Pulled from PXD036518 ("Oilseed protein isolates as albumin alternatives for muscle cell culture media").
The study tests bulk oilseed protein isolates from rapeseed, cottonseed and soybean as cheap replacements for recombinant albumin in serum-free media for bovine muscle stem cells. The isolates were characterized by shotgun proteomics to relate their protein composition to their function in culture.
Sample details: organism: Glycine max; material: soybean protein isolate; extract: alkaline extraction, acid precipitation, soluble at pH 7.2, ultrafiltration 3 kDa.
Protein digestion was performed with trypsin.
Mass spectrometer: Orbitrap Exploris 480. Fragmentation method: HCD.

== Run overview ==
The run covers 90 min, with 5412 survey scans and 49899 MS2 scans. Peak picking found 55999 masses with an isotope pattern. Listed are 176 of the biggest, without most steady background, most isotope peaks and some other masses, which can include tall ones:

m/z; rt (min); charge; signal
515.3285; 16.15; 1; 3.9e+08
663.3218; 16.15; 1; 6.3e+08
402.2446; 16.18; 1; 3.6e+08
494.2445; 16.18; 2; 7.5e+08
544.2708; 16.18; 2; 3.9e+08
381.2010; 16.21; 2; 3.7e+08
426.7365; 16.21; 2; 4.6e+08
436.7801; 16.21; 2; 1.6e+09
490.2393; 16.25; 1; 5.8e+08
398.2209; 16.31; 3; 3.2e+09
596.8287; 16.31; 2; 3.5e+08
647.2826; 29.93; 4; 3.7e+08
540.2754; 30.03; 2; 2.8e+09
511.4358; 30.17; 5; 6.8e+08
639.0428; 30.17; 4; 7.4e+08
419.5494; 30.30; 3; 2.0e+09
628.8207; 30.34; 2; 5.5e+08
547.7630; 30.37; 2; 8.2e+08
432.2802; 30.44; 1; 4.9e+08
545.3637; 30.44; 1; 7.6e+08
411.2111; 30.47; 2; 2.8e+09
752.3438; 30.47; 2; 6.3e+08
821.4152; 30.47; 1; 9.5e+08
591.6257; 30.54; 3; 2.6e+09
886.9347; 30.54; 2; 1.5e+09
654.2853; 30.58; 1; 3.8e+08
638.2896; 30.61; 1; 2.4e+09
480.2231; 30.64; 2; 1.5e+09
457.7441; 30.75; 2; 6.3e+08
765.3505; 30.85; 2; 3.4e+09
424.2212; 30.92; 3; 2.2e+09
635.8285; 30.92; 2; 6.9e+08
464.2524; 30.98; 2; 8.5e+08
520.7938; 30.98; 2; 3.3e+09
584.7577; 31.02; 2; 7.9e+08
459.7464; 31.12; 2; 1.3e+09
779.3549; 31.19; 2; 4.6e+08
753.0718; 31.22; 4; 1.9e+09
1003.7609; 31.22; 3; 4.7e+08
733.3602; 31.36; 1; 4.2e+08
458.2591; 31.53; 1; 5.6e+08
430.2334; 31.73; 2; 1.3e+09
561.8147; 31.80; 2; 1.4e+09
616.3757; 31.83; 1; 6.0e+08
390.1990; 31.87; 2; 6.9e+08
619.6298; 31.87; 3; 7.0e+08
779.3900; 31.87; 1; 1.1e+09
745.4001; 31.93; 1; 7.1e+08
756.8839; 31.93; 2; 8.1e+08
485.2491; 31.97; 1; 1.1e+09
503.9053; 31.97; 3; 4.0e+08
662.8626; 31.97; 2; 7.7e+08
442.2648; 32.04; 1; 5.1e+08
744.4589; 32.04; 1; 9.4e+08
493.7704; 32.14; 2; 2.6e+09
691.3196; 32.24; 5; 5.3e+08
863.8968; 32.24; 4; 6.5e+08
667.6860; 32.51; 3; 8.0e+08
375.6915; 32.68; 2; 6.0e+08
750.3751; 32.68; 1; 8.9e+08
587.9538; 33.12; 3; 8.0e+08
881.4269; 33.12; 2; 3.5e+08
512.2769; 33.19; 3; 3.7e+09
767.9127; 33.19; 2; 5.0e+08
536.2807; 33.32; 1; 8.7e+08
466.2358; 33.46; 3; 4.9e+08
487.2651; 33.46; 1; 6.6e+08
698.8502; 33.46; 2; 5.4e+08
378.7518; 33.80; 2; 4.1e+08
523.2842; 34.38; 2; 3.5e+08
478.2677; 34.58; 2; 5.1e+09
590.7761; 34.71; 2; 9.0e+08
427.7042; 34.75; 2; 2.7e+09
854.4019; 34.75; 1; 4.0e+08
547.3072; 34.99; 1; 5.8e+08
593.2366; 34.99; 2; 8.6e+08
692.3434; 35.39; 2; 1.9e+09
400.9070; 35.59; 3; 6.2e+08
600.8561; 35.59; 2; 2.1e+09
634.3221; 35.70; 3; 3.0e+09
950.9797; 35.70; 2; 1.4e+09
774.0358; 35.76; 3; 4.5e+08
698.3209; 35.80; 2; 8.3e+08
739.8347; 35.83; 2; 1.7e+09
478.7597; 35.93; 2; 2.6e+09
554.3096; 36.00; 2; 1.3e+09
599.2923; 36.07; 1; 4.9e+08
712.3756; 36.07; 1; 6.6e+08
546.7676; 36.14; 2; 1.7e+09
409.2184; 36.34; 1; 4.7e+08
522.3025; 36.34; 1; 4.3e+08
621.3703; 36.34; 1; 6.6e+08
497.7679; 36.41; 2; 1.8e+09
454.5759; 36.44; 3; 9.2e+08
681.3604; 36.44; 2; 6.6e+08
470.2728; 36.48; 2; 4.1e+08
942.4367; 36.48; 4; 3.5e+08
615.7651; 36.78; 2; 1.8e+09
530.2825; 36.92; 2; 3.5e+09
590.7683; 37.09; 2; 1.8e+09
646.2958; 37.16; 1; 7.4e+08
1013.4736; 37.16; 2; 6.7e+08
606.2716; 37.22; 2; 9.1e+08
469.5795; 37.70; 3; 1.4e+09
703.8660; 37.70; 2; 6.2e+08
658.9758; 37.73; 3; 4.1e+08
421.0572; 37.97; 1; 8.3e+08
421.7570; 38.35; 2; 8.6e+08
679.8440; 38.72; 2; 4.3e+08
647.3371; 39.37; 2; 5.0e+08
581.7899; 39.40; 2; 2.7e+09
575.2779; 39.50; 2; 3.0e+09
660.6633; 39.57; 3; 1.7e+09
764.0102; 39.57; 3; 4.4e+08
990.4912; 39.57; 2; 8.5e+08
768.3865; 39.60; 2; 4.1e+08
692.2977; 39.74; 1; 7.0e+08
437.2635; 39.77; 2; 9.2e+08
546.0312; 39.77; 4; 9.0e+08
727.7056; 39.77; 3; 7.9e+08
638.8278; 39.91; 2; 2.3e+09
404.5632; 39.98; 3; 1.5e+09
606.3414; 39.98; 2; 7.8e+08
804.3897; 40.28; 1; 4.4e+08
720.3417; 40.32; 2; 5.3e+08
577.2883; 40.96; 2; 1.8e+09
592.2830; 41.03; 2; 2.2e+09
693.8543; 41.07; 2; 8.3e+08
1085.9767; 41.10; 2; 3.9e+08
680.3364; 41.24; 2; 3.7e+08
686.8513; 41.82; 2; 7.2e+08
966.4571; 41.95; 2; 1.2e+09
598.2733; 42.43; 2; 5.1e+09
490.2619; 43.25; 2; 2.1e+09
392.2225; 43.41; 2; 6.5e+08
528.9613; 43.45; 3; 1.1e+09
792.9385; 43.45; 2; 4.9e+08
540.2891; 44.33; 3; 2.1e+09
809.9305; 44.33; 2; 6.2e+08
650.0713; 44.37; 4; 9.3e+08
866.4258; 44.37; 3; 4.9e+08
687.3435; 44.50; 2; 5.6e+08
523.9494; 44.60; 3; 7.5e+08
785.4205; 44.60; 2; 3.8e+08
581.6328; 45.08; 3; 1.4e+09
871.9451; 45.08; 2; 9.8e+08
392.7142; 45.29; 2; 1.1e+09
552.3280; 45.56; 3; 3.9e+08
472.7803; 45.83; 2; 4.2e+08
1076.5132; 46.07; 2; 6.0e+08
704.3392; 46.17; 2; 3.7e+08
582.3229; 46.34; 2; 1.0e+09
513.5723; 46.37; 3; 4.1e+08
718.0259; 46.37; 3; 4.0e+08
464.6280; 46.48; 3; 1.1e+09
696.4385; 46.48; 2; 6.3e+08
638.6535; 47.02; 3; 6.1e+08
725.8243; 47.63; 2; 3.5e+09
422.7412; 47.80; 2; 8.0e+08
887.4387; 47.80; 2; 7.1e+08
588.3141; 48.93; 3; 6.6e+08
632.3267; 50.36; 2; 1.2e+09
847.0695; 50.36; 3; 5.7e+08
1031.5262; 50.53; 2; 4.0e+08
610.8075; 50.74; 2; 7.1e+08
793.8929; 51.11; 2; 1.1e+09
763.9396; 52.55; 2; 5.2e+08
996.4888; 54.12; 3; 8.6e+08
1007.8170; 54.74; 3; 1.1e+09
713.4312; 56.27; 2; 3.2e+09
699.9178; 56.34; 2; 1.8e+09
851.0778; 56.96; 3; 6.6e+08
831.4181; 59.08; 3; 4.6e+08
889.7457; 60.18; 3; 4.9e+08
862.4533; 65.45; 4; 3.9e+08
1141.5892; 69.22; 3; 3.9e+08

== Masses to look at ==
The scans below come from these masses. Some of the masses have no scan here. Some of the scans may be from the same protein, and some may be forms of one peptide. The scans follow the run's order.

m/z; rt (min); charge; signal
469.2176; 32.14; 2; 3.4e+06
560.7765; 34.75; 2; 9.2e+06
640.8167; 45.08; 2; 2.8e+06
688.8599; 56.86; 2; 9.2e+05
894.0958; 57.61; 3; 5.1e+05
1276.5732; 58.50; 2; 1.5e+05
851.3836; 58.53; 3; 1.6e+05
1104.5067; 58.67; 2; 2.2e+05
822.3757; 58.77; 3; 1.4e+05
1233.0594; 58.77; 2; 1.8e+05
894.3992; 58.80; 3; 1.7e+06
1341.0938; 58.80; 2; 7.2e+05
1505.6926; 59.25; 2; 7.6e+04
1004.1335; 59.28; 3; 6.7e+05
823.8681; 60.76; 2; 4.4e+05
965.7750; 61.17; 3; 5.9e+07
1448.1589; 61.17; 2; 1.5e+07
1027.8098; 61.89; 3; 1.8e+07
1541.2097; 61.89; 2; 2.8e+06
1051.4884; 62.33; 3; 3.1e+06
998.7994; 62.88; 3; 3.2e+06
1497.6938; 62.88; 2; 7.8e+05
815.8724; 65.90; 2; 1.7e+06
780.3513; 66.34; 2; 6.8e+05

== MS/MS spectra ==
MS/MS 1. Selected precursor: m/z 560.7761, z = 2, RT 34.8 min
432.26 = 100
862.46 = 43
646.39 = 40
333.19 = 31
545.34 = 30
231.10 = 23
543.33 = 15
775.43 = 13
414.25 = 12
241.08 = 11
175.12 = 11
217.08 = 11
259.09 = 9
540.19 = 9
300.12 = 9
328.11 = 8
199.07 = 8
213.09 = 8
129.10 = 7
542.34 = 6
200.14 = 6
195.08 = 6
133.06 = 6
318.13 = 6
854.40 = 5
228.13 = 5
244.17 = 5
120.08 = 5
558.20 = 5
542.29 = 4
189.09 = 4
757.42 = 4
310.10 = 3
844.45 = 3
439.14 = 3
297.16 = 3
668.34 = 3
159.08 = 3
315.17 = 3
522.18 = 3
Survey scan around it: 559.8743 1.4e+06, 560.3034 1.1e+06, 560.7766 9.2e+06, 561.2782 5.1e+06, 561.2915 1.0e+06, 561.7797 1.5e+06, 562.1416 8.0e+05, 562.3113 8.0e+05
Fragment assignments: y1 +R at 175.12; y3 +SA at 333.19; y4 +V at 432.26; y5 +L at 545.34; y6 +T at 646.39; y7 +E at 775.43; y8 +S at 862.46; b2 +EE at 259.09; y4-18 at 414.25; y7-18 at 757.42; y8-18 at 844.45; b2-18 at 241.08; b3-18 at 328.11; b5-18 at 558.20; a2 at 231.10; a3 at 318.13; internal-SA at 159.08; internal-ES-28 at 189.09; internal-ES-18 at 199.07; internal-ES at 217.08
Rank 1: EESETLVSAR
Est. probability: 0.99
Lower-ranked matches: -

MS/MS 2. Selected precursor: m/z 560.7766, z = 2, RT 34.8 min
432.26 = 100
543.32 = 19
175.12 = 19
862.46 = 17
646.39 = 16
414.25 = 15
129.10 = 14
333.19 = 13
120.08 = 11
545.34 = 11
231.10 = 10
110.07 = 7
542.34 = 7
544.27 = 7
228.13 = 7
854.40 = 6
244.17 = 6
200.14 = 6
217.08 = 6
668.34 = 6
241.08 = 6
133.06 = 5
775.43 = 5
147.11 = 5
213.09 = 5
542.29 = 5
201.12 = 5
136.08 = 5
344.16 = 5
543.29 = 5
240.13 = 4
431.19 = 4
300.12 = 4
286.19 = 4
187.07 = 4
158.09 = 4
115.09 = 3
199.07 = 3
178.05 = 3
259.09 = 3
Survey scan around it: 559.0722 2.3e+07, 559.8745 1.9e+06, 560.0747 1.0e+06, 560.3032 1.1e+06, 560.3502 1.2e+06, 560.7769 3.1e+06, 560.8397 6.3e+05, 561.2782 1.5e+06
The same precursor as scan 1 and at about the same time. Shared peaks include that scan's b2, y1, y3, y4, y5, y6, y7 and y8.
Fragment assignments: y1 +R at 175.12; y3 +SA at 333.19; y4 +V at 432.26; y5 +L at 545.34; y6 +T at 646.39; y7 +E at 775.43; y8 +S at 862.46; b2 +EE at 259.09; y1-17 at 158.09; y4-18 at 414.25; b2-18 at 241.08; a2 at 231.10; internal-ES-18 at 199.07; internal-ES at 217.08
Rank 1: EESETLVSAR
Est. probability: 0.99
Lower-ranked matches: -

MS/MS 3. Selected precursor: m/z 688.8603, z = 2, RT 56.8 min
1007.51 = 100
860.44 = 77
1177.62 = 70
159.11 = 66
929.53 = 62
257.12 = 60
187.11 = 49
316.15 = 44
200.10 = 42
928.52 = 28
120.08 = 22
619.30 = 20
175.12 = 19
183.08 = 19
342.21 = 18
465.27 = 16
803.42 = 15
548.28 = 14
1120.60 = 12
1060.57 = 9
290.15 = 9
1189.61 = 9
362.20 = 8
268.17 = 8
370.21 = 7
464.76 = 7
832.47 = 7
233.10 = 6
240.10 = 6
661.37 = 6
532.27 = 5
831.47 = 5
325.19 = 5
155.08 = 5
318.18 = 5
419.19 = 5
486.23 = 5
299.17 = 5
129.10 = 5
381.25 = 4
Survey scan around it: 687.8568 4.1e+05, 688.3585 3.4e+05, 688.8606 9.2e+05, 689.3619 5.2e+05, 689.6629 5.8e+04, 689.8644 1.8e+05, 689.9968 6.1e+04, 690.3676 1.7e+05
Fragment assignments: y1 +R at 175.12; y2 +D at 290.15; y3 +E at 419.19; y4 +L at 532.27; y5 +S at 619.30; y7 +LA at 803.42; y8 +G at 860.44; y9 +F at 1007.51; y10 +L at 1120.60; y11 +G at 1177.62; b2 +AQ at 200.10; b3 +G at 257.12; b4 +L at 370.21; b2-17 at 183.08; b3-17 at 240.10; a4 at 342.21; internal-QGL at 299.17; internal-GLF at 318.18; imm(F) at 120.08
Rank 1: AQGLFGLASLEDR
Est. probability: 0.99
Lower-ranked matches: -

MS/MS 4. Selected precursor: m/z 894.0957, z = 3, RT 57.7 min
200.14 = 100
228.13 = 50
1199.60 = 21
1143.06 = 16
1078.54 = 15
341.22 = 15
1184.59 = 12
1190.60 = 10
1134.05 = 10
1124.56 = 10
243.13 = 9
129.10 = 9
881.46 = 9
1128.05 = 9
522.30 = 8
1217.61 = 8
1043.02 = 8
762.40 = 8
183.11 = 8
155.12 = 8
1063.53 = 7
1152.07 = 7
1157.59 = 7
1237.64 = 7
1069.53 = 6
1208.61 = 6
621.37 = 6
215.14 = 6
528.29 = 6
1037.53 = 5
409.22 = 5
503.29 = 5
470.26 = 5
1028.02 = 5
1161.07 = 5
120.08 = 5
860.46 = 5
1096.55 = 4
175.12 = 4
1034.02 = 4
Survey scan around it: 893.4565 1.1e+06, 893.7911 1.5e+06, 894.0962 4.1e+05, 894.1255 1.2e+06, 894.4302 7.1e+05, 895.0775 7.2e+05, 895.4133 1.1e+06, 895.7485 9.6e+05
Fragment assignments: y8 at 1037.53; y9 +S at 1124.56; y10 +L at 1237.64; y1-18 at 129.10; imm(F) at 120.08
Rank 1: GKQQEEENEGSNILSWFAPEFLK
Est. probability: 0.40
Lower-ranked matches: EHAGEKQTM(ox)RMSSASAAVSLGSSGQR picked at isotope +1 [0.10]; other [0.50]

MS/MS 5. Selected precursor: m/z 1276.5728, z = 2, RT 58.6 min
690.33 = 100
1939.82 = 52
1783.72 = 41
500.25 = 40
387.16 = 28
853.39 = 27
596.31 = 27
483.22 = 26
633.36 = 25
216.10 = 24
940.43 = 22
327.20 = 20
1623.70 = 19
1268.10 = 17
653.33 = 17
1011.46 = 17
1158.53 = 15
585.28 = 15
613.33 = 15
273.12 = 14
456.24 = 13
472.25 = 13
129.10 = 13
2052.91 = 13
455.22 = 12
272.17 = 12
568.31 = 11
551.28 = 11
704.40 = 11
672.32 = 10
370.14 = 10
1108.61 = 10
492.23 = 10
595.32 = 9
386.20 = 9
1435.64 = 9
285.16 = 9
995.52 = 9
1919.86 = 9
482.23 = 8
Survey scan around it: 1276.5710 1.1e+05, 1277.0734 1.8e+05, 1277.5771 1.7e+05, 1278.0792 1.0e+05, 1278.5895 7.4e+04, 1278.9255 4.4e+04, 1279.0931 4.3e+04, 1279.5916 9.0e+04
Fragment assignments: y4 at 492.23; y6 +PT at 690.33; y7 +Y at 853.39; y8 +S at 940.43; y9 +A at 1011.46; y10 +F at 1158.53; y12 +NY at 1435.64; y14 +GM at 1623.70; y15 +C(cam) at 1783.72; y17 +GV at 1939.82; y18 +L at 2052.91; b2 +NT at 216.10; b3 +G at 273.12; b4 +N at 387.16; b5 +L at 500.25; b6 +L at 613.33; y6-18 at 672.32; b4-17 at 370.14; b5-18 at 482.23; b5-17 at 483.22; b6-18 at 595.32; b6-17 at 596.31; b7-17 at 653.33; a5 at 472.25; internal-GNL at 285.16; internal-PTK at 327.20; internal-TGNL at 386.20; internal-PTKE at 456.24; internal-PTKEE at 585.28
Rank 1: NTGNLLGVC(cam)GMNYFASYPTKEES
Est. probability: 0.99
Lower-ranked matches: -

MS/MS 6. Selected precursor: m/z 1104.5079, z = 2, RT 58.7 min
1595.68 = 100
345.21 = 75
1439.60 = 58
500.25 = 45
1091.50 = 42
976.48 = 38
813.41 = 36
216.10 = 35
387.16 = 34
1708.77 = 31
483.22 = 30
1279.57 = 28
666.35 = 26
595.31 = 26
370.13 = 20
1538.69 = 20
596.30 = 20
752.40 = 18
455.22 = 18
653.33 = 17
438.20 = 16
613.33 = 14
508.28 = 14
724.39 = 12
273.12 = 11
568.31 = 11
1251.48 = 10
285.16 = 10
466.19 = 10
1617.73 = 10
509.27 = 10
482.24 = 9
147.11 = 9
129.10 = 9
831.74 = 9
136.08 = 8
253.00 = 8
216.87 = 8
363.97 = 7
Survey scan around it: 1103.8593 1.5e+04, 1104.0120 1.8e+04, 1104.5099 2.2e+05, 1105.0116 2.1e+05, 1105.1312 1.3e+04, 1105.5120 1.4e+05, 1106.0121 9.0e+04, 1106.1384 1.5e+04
Against scan 5, this peptide measures about 344.13 Da lighter. Recurring here: scan 5's b2, b3, b4, b5 and b6. Shifted by that mass: that scan's y12 to 1091.50 (y9 here), y14 to 1279.57 (y11 here), y15 to 1439.60 (y12 here), y17 to 1595.68 (y14 here), y18 to 1708.77 (y15 here).
Fragment assignments: y1 +K at 147.11; y3 +PT at 345.21; y4 +Y at 508.28; y5 +S at 595.31; y6 +A at 666.35; y7 +F at 813.41; y8 +Y at 976.48; y9 +N(deam) at 1091.50; y11 +GM at 1279.57; y12 +C(cam) at 1439.60; y13 +V at 1538.69; y14 +G at 1595.68; y15 +L at 1708.77; b2 +NT at 216.10; b3 +G at 273.12; b4 +N at 387.16; b5 +L at 500.25; b6 +L at 613.33; y1-18 at 129.10; b4-17 at 370.13; b5-18 at 482.24; b5-17 at 483.22; b6-17 at 596.30; b7-17 at 653.33; b8-17 at 752.40; internal-GNL at 285.16; imm(Y) at 136.08
Rank 1: NTGNLLGVC(cam)GMN(deam)YFASYPTK
Est. probability: 0.99
Lower-ranked matches: -

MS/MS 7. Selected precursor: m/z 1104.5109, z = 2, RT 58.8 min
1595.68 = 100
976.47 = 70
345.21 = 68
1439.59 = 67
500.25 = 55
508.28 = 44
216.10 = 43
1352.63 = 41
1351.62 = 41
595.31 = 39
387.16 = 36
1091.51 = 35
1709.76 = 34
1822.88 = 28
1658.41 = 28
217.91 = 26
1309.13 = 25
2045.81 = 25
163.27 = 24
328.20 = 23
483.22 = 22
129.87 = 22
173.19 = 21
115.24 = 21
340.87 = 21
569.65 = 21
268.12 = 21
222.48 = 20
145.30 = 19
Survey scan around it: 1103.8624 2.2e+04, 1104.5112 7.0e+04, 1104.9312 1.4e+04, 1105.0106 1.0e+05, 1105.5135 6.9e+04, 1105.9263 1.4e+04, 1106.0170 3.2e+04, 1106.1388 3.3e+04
Same precursor as scan 6 and at about the same time. Recurring here: that scan's b5, y3, y4, y5, y8, y9, y12 and y14.
Fragment assignments: y3 +PTK at 345.21; y4 +Y at 508.28; y5 +S at 595.31; y8 +YFA at 976.47; y9 +N(deam) at 1091.51; y12 +C(cam)GM at 1439.59; y14 +GV at 1595.68; b2 +NT at 216.10; b4 +GN at 387.16; b5 +L at 500.25; b5-17 at 483.22
Rank 1: NTGNLLGVC(cam)GMN(deam)YFASYPTK
Est. probability: 0.99
Lower-ranked matches: -

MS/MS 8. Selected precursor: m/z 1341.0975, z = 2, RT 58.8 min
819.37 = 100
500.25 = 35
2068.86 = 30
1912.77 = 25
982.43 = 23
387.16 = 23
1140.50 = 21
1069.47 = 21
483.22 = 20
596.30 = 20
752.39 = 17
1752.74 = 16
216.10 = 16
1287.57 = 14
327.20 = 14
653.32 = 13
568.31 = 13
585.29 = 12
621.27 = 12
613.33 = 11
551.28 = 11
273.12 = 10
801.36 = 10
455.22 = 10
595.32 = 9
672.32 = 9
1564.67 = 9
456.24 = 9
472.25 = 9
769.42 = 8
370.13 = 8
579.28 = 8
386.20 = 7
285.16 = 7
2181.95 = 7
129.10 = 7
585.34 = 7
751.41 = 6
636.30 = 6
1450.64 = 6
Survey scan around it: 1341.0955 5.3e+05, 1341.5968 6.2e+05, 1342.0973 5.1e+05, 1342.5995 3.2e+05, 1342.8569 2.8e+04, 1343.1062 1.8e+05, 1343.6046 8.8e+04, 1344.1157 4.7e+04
Against scan 5, this peptide measures about 129.05 Da heavier. The peaks in common include that scan's b2, b3, b4, b5 and b6. Shifted by that mass: scan 5's y4 to 621.27 (y5 here), y6 to 819.37 (y7 here), y7 to 982.43 (y8 here), y8 to 1069.47 (y9 here), y9 to 1140.50 (y10 here).
Fragment assignments: y5 at 621.27; y7 +PT at 819.37; y8 +Y at 982.43; y9 +S at 1069.47; y10 +A at 1140.50; y11 +F at 1287.57; y12 +Y at 1450.64; y13 +N at 1564.67; y15 +GM at 1752.74; y16 +C(cam) at 1912.77; y18 +GV at 2068.86; y19 +L at 2181.95; b2 +NT at 216.10; b3 +G at 273.12; b4 +N at 387.16; b5 +L at 500.25; b6 +L at 613.33; b8 +GV at 769.42; y7-18 at 801.36; b4-17 at 370.13; b5-17 at 483.22; b6-18 at 595.32; b6-17 at 596.30; b7-17 at 653.32; b8-18 at 751.41; b8-17 at 752.39; a5 at 472.25; a6 at 585.34; internal-GNL at 285.16; internal-PTK at 327.20; internal-TGNL at 386.20; internal-PTKE at 456.24; internal-PTKEE at 585.29; internal-PTKEES at 672.32
Rank 1: NTGNLLGVC(cam)GMNYFASYPTKEESE
Est. probability: 0.99
Lower-ranked matches: -

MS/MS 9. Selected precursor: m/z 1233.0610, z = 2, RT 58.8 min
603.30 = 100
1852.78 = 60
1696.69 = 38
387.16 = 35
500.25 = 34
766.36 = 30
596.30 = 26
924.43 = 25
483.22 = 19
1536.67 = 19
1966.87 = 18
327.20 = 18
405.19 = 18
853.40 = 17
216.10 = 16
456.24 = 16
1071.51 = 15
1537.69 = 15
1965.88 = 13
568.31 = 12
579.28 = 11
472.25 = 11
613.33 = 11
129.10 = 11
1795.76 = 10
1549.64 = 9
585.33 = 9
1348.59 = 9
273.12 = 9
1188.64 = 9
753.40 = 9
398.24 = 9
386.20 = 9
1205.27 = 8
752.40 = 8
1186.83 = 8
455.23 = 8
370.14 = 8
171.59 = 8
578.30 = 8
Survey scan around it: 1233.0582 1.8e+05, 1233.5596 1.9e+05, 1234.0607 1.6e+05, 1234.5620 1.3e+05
Against scan 5, the neutral mass is about 87.02 Da lighter. Shared peaks include that scan's b2, b3, b4, b5 and b6. Shifted by that mass: that scan's y4 to 405.19 (y3 here), y6 to 603.30 (y5 here), y7 to 766.36 (y6 here), y8 to 853.40 (y7 here), y9 to 924.43 (y8 here).
Fragment assignments: y3 +KEE at 405.19; y5 +PT at 603.30; y6 +Y at 766.36; y7 +S at 853.40; y8 +A at 924.43; y9 +F at 1071.51; y11 +NY at 1348.59; y13 +GM at 1536.67; y14 +C(cam) at 1696.69; y15 +V at 1795.76; y16 +G at 1852.78; y17 +L at 1965.88; b2 +NT at 216.10; b3 +G at 273.12; b4 +N at 387.16; b5 +L at 500.25; b6 +L at 613.33; b4-17 at 370.14; b5-17 at 483.22; b6-17 at 596.30; b8-17 at 752.40; a5 at 472.25; a6 at 585.33; internal-PTK at 327.20; internal-TGNL at 386.20; internal-GNLL at 398.24; internal-PTKE at 456.24; y17+i at 1966.87
Rank 1: NTGNLLGVC(cam)GMNYFASYPTKEE
Est. probability: 0.99
Lower-ranked matches: -

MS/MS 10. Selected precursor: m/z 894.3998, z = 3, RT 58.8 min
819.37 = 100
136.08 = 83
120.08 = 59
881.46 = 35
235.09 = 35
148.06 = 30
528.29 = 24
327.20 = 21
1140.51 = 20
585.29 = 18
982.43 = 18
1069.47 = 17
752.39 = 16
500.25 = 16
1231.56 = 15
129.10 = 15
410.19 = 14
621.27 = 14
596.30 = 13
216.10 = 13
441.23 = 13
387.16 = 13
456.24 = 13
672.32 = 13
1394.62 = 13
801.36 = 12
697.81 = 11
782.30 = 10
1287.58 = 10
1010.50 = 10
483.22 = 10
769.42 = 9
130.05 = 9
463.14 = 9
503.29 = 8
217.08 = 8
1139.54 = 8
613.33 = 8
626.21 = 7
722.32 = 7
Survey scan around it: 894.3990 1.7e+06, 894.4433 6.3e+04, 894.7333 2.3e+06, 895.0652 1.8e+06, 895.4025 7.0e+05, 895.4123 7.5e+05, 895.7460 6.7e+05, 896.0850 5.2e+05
The same neutral mass as scan 8, in a different charge state and at about the same time. The peaks in common include that scan's b6, b8, y5, y7, y8, y9, y10 and y11.
Fragment assignments: y1 +E at 148.06; y2 +S at 235.09; y5 +KEE at 621.27; y6 +T at 722.32; y7 +P at 819.37; y7^2 at 410.19; y8 +Y at 982.43; y9 +S at 1069.47; y10 +A at 1140.51; y11 +F at 1287.58; b2 +NT at 216.10; b4 +GN at 387.16; b5 +L at 500.25; b6 +L at 613.33; b8 +GV at 769.42; b12 at 1231.56; b13 +Y at 1394.62; y1-18 at 130.05; y2-18 at 217.08; y7-18 at 801.36; b5-17 at 483.22; b6-17 at 596.30; b8-17 at 752.39; internal-PTK at 327.20; internal-PTKE at 456.24; internal-C(cam)GMN at 463.14; internal-PTKEE at 585.29; internal-PTKEES at 672.32; imm(F) at 120.08; imm(Y) at 136.08
Rank 1: NTGNLLGVC(cam)GMNYFASYPTKEESE
Est. probability: 0.99
Lower-ranked matches: -

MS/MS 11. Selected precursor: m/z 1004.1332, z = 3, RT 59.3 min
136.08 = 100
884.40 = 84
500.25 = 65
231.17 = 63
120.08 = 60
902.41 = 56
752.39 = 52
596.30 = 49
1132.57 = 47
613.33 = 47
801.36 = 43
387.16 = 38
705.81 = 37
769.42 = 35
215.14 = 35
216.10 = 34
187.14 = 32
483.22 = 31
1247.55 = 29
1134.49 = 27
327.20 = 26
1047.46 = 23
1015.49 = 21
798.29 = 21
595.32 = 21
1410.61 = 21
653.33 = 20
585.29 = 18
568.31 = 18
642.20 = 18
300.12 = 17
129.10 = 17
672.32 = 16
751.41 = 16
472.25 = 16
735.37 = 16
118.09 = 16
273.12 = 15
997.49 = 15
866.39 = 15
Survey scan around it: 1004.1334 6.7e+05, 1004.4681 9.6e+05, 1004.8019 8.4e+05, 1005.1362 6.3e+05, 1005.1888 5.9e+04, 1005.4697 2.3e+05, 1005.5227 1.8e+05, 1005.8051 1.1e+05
Compared with scan 8, this peptide measures about 329.20 Da heavier. Shared peaks include scan 8's b2, b3, b4, b5, b6 and b8.
Fragment assignments: y1 +V at 118.09; y2 +L at 231.17; y10 at 1132.57; b2 +NT at 216.10; b3 +G at 273.12; b4 +N at 387.16; b5 +L at 500.25; b6 +L at 613.33; b8 +GV at 769.42; b12 at 1247.55; b13 +Y at 1410.61; b5-17 at 483.22; b6-18 at 595.32; b6-17 at 596.30; b7-17 at 653.33; b8-18 at 751.41; b8-17 at 752.39; a5 at 472.25; internal-TL-28 at 187.14; internal-TL at 215.14; internal-PTK at 327.20; internal-PTKEE at 585.29; internal-PTKEES at 672.32; imm(F) at 120.08; imm(Y) at 136.08
Rank 1: NTGNLLGVC(cam)GM(ox)NYFASYPTKEESETLV
Est. probability: 0.90
Lower-ranked matches: -

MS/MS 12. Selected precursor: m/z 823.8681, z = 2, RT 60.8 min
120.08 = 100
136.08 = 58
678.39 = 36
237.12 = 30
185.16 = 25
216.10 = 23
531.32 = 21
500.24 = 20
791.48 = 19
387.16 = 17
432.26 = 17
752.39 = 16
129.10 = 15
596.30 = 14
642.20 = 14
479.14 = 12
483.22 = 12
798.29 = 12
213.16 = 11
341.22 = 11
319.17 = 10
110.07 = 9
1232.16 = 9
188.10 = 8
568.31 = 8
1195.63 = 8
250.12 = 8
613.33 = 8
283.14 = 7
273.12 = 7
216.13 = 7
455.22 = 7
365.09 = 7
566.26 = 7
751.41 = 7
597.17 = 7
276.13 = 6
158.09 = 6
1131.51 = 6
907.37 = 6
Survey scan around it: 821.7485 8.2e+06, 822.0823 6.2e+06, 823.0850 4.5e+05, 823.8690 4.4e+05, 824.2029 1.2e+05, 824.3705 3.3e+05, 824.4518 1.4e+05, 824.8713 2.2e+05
Relative to scan 11, the neutral mass is about 1363.66 Da lighter. The peaks in common include scan 11's b2, b3, b4, b5 and b6.
Fragment assignments: y2 +FA at 237.12; b2 +NT at 216.10; b3 +G at 273.12; b4 +N at 387.16; b5 +L at 500.24; b6 +L at 613.33; b5-17 at 483.22; b6-17 at 596.30; b8-18 at 751.41; b8-17 at 752.39; a2 at 188.10; internal-NLL at 341.22; internal-C(cam)GM(ox) at 365.09; internal-C(cam)GM(ox)N at 479.14; imm(F) at 120.08; imm(Y) at 136.08
Rank 1: NTGNLLGVC(cam)GM(ox)NYFA
Est. probability: 0.90
Lower-ranked matches: -

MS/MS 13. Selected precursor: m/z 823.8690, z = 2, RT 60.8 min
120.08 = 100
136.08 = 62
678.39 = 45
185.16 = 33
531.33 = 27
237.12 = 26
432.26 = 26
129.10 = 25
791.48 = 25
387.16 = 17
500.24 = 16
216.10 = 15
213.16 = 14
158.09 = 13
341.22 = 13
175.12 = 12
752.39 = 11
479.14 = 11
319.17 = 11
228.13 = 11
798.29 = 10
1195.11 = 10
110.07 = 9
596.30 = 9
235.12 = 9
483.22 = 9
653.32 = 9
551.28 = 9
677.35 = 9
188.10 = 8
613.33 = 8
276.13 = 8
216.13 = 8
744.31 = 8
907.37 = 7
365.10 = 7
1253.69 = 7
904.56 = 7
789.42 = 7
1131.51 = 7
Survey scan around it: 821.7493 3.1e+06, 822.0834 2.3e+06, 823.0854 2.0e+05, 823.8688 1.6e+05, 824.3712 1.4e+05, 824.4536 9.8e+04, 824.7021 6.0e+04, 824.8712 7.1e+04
The same precursor as scan 12 and at about the same time. Shared peaks include scan 12's b2, b4, b5, b6 and y2.
Fragment assignments: y2 +FA at 237.12; b2 +NT at 216.10; b4 +GN at 387.16; b5 +L at 500.24; b6 +L at 613.33; b5-17 at 483.22; b6-17 at 596.30; b7-17 at 653.32; b8-17 at 752.39; a2 at 188.10; internal-NL at 228.13; internal-NLL at 341.22; internal-C(cam)GM(ox) at 365.10; internal-C(cam)GM(ox)N at 479.14; imm(F) at 120.08; imm(Y) at 136.08
Rank 1: NTGNLLGVC(cam)GM(ox)NYFA
Est. probability: 0.90
Lower-ranked matches: -

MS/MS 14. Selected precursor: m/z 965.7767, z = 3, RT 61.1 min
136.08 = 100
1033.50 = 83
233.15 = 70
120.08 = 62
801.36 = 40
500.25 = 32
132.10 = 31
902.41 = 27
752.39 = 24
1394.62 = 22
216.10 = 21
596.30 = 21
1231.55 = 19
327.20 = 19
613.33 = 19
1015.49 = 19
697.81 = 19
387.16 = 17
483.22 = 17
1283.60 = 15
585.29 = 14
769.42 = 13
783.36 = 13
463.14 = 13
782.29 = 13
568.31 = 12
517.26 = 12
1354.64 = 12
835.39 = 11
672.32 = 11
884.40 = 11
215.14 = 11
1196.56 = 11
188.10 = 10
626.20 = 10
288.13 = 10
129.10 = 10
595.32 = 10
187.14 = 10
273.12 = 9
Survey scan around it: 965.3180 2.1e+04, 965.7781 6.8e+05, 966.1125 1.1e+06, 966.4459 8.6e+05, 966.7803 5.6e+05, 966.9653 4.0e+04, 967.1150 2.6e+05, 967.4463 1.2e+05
Relative to scan 8, the neutral mass is about 214.13 Da heavier. The peaks in common include scan 8's b2, b3, b4, b5, b6 and b8. Shifted by that mass: that scan's y7 to 1033.50 (y9 here), y8 to 1196.56 (y10 here), y9 to 1283.60 (y11 here), y10 to 1354.64 (y12 here).
Fragment assignments: y1 +L at 132.10; y2 +T at 233.15; y9 at 1033.50; y9^2 at 517.26; y10 +Y at 1196.56; y11 +S at 1283.60; y12 +A at 1354.64; b2 +NT at 216.10; b3 +G at 273.12; b4 +N at 387.16; b5 +L at 500.25; b6 +L at 613.33; b8 +GV at 769.42; b12 at 1231.55; b13 +Y at 1394.62; y2-18 at 215.14; y9-18 at 1015.49; b5-17 at 483.22; b6-18 at 595.32; b6-17 at 596.30; b8-17 at 752.39; a2 at 188.10; internal-PTK at 327.20; internal-C(cam)GMN at 463.14; internal-PTKEE at 585.29; internal-PTKEES at 672.32; imm(F) at 120.08; imm(Y) at 136.08
Rank 1: NTGNLLGVC(cam)GMNYFASYPTKEESETL
Est. probability: 0.99
Lower-ranked matches: -

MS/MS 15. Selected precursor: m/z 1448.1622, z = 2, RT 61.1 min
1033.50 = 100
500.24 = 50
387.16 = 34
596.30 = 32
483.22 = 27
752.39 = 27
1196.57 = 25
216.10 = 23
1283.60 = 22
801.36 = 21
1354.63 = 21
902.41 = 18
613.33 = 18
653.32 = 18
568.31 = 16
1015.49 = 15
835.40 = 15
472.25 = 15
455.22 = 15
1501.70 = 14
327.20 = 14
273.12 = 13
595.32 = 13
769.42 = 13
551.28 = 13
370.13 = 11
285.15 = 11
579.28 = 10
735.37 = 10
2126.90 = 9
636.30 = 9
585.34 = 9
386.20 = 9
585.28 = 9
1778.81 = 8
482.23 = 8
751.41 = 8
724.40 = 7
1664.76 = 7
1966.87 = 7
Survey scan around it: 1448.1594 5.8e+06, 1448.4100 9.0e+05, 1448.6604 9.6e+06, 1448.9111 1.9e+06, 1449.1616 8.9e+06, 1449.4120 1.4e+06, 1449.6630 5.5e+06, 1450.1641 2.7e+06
Same neutral mass as scan 14, at another charge and at about the same time. Shared peaks include scan 14's b4, b5, b6, b8, y9, y10, y11 and y12.
Fragment assignments: y7 at 835.40; y9 +PT at 1033.50; y10 +Y at 1196.57; y11 +S at 1283.60; y12 +A at 1354.63; y13 +F at 1501.70; y14 +Y at 1664.76; y15 +N at 1778.81; y17 +GM at 1966.87; y18 +C(cam) at 2126.90; b2 +NT at 216.10; b3 +G at 273.12; b4 +N at 387.16; b5 +L at 500.24; b6 +L at 613.33; b8 +GV at 769.42; y9-18 at 1015.49; b4-17 at 370.13; b5-17 at 483.22; b6-18 at 595.32; b6-17 at 596.30; b7-17 at 653.32; b8-18 at 751.41; b8-17 at 752.39; a5 at 472.25; a6 at 585.34; internal-GNL at 285.15; internal-PTK at 327.20; internal-TGNL at 386.20; internal-PTKEE at 585.28
Rank 1: NTGNLLGVC(cam)GMNYFASYPTKEESETL
Est. probability: 0.99
Lower-ranked matches: -

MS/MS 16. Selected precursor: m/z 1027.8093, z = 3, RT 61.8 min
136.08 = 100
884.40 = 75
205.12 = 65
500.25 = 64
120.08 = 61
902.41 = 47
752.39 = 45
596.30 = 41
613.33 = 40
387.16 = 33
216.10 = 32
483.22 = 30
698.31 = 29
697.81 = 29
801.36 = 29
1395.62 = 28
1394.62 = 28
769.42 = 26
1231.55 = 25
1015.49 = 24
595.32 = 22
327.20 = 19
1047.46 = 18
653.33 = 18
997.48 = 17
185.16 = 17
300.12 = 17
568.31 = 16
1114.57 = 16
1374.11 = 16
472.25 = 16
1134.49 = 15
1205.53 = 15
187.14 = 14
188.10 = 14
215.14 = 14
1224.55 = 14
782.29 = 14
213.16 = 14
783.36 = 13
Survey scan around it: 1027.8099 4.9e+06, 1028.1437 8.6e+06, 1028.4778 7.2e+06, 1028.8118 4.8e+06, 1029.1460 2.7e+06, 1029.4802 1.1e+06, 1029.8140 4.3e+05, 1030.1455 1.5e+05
Compared with scan 15, the neutral mass is about 186.10 Da heavier. Recurring here: that scan's b2, b4, b5, b6 and b8.
Fragment assignments: y2 +VS at 205.12; b2 +NT at 216.10; b4 +GN at 387.16; b5 +L at 500.25; b6 +L at 613.33; b8 +GV at 769.42; b12 at 1231.55; b13 +Y at 1394.62; b5-17 at 483.22; b6-18 at 595.32; b6-17 at 596.30; b7-17 at 653.33; b8-17 at 752.39; b25-17^2 at 1374.11; a2 at 188.10; a5 at 472.25; internal-LV-28 at 185.16; internal-TL-28 at 187.14; internal-LV at 213.16; internal-TL at 215.14; internal-PTK at 327.20; imm(F) at 120.08; imm(Y) at 136.08; b13+i at 1395.62
Rank 1: NTGNLLGVC(cam)GMNYFASYPTKEESETLVS
Est. probability: 0.90
Lower-ranked matches: -

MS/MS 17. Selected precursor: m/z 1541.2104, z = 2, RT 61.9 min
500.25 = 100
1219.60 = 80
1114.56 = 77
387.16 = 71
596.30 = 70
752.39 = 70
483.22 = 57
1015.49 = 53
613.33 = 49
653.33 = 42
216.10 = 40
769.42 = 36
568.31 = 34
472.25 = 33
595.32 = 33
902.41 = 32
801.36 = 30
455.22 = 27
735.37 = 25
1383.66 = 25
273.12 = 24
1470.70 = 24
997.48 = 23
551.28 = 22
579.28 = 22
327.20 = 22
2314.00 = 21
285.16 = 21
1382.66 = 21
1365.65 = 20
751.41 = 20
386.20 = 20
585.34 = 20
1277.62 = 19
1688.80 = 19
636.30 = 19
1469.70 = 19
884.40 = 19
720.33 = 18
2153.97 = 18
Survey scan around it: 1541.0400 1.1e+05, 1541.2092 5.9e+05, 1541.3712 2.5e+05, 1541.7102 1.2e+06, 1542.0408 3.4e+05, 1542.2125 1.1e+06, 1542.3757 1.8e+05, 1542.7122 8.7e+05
Same neutral mass as scan 16, in a different charge state and at about the same time. The peaks in common include that scan's b2, b4, b5, b6 and b8.
Fragment assignments: y11 at 1219.60; y12 +Y at 1382.66; y13 +S at 1469.70; b2 +NT at 216.10; b3 +G at 273.12; b4 +N at 387.16; b5 +L at 500.25; b6 +L at 613.33; b8 +GV at 769.42; y12-17 at 1365.65; b5-17 at 483.22; b6-18 at 595.32; b6-17 at 596.30; b7-17 at 653.33; b8-18 at 751.41; b8-17 at 752.39; a5 at 472.25; a6 at 585.34; internal-GNL at 285.16; internal-PTK at 327.20; internal-TGNL at 386.20; y12+i at 1383.66; y13+i at 1470.70
Rank 1: NTGNLLGVC(cam)GMNYFASYPTKEESETLVS
Est. probability: 0.90
Lower-ranked matches: -

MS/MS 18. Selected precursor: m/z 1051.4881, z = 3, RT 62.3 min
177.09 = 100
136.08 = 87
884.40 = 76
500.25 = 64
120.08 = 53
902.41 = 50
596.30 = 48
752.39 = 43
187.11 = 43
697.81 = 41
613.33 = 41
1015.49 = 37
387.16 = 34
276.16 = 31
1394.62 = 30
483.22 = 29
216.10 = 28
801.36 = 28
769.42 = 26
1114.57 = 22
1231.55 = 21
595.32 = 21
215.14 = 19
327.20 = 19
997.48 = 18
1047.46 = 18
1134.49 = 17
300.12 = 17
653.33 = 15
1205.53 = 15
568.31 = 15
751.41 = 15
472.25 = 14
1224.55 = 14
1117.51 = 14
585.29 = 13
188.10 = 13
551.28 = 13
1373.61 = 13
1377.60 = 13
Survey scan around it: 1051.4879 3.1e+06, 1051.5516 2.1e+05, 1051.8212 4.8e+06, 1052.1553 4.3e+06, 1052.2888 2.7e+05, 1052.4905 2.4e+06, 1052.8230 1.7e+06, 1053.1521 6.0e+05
Relative to scan 17, this peptide measures about 71.04 Da heavier. The peaks in common include scan 17's b2, b4, b5, b6 and b8.
Fragment assignments: y2 +SA at 177.09; y3 +V at 276.16; b2 +NT at 216.10; b4 +GN at 387.16; b5 +L at 500.25; b6 +L at 613.33; b8 +GV at 769.42; b11 +C(cam)GM at 1117.51; b12 +N at 1231.55; b13 +Y at 1394.62; b5-17 at 483.22; b6-18 at 595.32; b6-17 at 596.30; b7-17 at 653.33; b8-18 at 751.41; b8-17 at 752.39; b13-17 at 1377.60; b25-18^2 at 1373.61; a2 at 188.10; a5 at 472.25; internal-VS at 187.11; internal-TL at 215.14; internal-PTK at 327.20; internal-PTKEE at 585.29; imm(F) at 120.08; imm(Y) at 136.08
Rank 1: NTGNLLGVC(cam)GMNYFASYPTKEESETLVSA
Est. probability: 0.90
Lower-ranked matches: -

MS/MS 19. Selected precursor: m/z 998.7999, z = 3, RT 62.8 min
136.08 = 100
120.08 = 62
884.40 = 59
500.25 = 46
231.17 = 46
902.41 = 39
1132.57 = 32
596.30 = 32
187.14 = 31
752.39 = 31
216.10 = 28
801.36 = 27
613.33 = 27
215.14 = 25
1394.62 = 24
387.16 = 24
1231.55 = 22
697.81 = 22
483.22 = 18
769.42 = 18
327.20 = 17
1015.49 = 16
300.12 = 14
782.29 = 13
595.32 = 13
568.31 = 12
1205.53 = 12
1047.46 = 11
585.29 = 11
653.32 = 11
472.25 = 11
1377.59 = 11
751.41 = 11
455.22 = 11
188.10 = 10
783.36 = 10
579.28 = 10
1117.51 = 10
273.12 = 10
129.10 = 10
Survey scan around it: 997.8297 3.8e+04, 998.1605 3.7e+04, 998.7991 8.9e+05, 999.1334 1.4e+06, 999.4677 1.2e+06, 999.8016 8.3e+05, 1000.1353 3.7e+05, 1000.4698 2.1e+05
Relative to scan 11, the neutral mass is about 16.00 Da lighter. The peaks in common include that scan's b2, b3, b4, b5, b6, b8, y2 and y10. Moved by the same mass: that scan's b12 to 1231.55, b13 to 1394.62.
Fragment assignments: y2 +LV at 231.17; y10 at 1132.57; b2 +NT at 216.10; b3 +G at 273.12; b4 +N at 387.16; b5 +L at 500.25; b6 +L at 613.33; b8 +GV at 769.42; b11 +C(cam)GM at 1117.51; b12 +N at 1231.55; b13 +Y at 1394.62; b5-17 at 483.22; b6-18 at 595.32; b6-17 at 596.30; b7-17 at 653.32; b8-18 at 751.41; b8-17 at 752.39; b13-17 at 1377.59; a2 at 188.10; a5 at 472.25; internal-TL-28 at 187.14; internal-TL at 215.14; internal-PTK at 327.20; internal-PTKEE at 585.29; imm(F) at 120.08; imm(Y) at 136.08
Rank 1: NTGNLLGVC(cam)GMNYFASYPTKEESETLV
Est. probability: 0.90
Lower-ranked matches: -

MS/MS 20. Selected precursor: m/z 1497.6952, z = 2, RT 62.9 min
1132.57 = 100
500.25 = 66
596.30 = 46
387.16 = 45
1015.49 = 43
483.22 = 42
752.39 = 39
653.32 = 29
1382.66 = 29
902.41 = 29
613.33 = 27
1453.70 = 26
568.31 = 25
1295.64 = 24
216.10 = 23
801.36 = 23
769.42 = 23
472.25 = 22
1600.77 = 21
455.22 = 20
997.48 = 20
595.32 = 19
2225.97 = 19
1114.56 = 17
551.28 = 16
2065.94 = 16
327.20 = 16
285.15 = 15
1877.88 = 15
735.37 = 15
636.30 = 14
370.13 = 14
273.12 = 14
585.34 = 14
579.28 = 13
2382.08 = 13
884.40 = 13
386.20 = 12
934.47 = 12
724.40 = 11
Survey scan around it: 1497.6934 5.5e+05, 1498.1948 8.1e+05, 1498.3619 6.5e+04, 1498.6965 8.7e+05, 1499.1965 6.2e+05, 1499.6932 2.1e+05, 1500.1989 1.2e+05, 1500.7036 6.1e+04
The same neutral mass as scan 19, in a different charge state and at about the same time. Recurring here: scan 19's b2, b3, b4, b5, b6, b8 and y10.
Fragment assignments: y8 at 934.47; y10 +PT at 1132.57; y11 +Y at 1295.64; y12 +S at 1382.66; y13 +A at 1453.70; y14 +F at 1600.77; y16 +NY at 1877.88; y18 +GM at 2065.94; y19 +C(cam) at 2225.97; y21 +GV at 2382.08; b2 +NT at 216.10; b3 +G at 273.12; b4 +N at 387.16; b5 +L at 500.25; b6 +L at 613.33; b8 +GV at 769.42; y10-18 at 1114.56; b4-17 at 370.13; b5-17 at 483.22; b6-18 at 595.32; b6-17 at 596.30; b7-17 at 653.32; b8-17 at 752.39; a5 at 472.25; a6 at 585.34; internal-GNL at 285.15; internal-PTK at 327.20; internal-TGNL at 386.20
Rank 1: NTGNLLGVC(cam)GMNYFASYPTKEESETLV
Est. probability: 0.99
Lower-ranked matches: -

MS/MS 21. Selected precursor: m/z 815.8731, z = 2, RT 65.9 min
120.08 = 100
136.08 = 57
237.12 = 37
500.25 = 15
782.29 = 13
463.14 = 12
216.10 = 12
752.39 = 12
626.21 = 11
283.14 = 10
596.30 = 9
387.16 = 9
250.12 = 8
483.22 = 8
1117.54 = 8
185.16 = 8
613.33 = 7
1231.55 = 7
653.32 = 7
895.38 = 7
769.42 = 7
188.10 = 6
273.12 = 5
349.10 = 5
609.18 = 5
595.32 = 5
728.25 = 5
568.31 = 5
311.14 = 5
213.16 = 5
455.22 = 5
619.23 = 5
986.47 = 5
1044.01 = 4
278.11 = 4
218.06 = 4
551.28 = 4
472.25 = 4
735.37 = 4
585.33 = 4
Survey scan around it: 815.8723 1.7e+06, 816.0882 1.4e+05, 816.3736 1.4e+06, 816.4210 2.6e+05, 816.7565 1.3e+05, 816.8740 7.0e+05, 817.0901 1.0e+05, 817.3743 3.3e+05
Relative to scan 12, the neutral mass is about 15.99 Da lighter. Recurring here: scan 12's b2, b3, b4, b5, b6 and y2.
Fragment assignments: y2 +FA at 237.12; b2 +NT at 216.10; b3 +G at 273.12; b4 +N at 387.16; b5 +L at 500.25; b6 +L at 613.33; b8 +GV at 769.42; b10 +C(cam)G at 986.47; b12 +MN at 1231.55; b5-17 at 483.22; b6-18 at 595.32; b6-17 at 596.30; b7-17 at 653.32; b8-17 at 752.39; a2 at 188.10; a5 at 472.25; a6 at 585.33; internal-C(cam)G at 218.06; internal-NY-28 at 250.12; internal-NY at 278.11; internal-YF-28 at 283.14; internal-YF at 311.14; internal-C(cam)GM at 349.10; internal-C(cam)GMN at 463.14; imm(F) at 120.08; imm(Y) at 136.08
Rank 1: NTGNLLGVC(cam)GMNYFA
Est. probability: 0.99
Lower-ranked matches: -

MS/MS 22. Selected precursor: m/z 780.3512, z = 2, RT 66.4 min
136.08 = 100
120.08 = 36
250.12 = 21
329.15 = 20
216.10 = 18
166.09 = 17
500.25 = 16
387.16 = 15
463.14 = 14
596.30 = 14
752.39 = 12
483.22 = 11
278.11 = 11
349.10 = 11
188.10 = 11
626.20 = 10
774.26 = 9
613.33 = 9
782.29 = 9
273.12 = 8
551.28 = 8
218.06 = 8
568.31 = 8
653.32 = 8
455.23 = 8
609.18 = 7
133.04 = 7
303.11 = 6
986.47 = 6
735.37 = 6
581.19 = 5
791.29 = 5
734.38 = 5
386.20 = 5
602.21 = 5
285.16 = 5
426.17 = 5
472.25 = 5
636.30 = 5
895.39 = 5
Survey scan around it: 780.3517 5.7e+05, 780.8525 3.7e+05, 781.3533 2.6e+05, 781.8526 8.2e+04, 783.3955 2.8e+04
Compared with scan 21, the neutral mass is about 71.04 Da lighter. The peaks in common include scan 21's b2, b3, b4, b5, b6 and b10.
Fragment assignments: y1 +F at 166.09; y2 +Y at 329.15; y6 at 791.29; b2 +NT at 216.10; b3 +G at 273.12; b4 +N at 387.16; b5 +L at 500.25; b6 +L at 613.33; b10 at 986.47; y3-17 at 426.17; y6-17 at 774.26; b5-17 at 483.22; b6-17 at 596.30; b7-17 at 653.32; b8-17 at 752.39; a2 at 188.10; a5 at 472.25; internal-C(cam)G at 218.06; internal-NY-28 at 250.12; internal-NY at 278.11; internal-GNL at 285.16; internal-GMN at 303.11; internal-C(cam)GM at 349.10; internal-TGNL at 386.20; internal-C(cam)GMN at 463.14; imm(F) at 120.08; imm(C(cam)) at 133.04; imm(Y) at 136.08
Rank 1: NTGNLLGVC(cam)GMNYF
Est. probability: 0.99
Lower-ranked matches: -

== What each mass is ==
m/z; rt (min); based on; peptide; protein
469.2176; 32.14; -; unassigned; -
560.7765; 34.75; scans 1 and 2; EESETLVSAR; P34 probable thiol protease (P22895)
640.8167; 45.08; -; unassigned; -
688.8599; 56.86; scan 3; AQGLFGLASLEDR; DRR1
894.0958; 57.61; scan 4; GKQQEEENEGSNILSWFAPEFLK (only a guess); -
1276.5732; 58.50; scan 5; NTGNLLGVC(cam)GMNYFASYPTKEES; P34 probable thiol protease (P22895)
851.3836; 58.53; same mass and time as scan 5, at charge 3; NTGNLLGVC(cam)GMNYFASYPTKEES; P34 probable thiol protease (P22895)
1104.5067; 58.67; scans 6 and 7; NTGNLLGVC(cam)GMN(deam)YFASYPTK; P34 probable thiol protease (P22895)
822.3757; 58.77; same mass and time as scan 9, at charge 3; NTGNLLGVC(cam)GMNYFASYPTKEE; P34 probable thiol protease (P22895)
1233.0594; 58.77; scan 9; NTGNLLGVC(cam)GMNYFASYPTKEE; P34 probable thiol protease (P22895)
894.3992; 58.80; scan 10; NTGNLLGVC(cam)GMNYFASYPTKEESE; P34 probable thiol protease (P22895)
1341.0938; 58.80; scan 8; NTGNLLGVC(cam)GMNYFASYPTKEESE; P34 probable thiol protease (P22895)
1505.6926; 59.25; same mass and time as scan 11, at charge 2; NTGNLLGVC(cam)GM(ox)NYFASYPTKEESETLV; P34 probable thiol protease (P22895)
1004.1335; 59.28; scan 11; NTGNLLGVC(cam)GM(ox)NYFASYPTKEESETLV; P34 probable thiol protease (P22895)
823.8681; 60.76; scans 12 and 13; NTGNLLGVC(cam)GM(ox)NYFA; P34 probable thiol protease (P22895)
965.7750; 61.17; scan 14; NTGNLLGVC(cam)GMNYFASYPTKEESETL; P34 probable thiol protease (P22895)
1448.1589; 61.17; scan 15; NTGNLLGVC(cam)GMNYFASYPTKEESETL; P34 probable thiol protease (P22895)
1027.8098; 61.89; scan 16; NTGNLLGVC(cam)GMNYFASYPTKEESETLVS; P34 probable thiol protease (P22895)
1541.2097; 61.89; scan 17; NTGNLLGVC(cam)GMNYFASYPTKEESETLVS; P34 probable thiol protease (P22895)
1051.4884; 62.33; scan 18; NTGNLLGVC(cam)GMNYFASYPTKEESETLVSA; P34 probable thiol protease (P22895)
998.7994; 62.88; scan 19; NTGNLLGVC(cam)GMNYFASYPTKEESETLV; P34 probable thiol protease (P22895)
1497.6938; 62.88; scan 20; NTGNLLGVC(cam)GMNYFASYPTKEESETLV; P34 probable thiol protease (P22895)
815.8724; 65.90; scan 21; NTGNLLGVC(cam)GMNYFA; P34 probable thiol protease (P22895)
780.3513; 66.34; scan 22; NTGNLLGVC(cam)GMNYF; P34 probable thiol protease (P22895)

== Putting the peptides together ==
- Scans 1, 2, 5, 6, 7, 8, 9, 10, 11, 12, 13, 14, 15, 16, 17, 18, 19, 20, 21 and 22: 11 peptides of P34 probable thiol protease (P22895). These scans cover residues 338-367 of its 379 residues.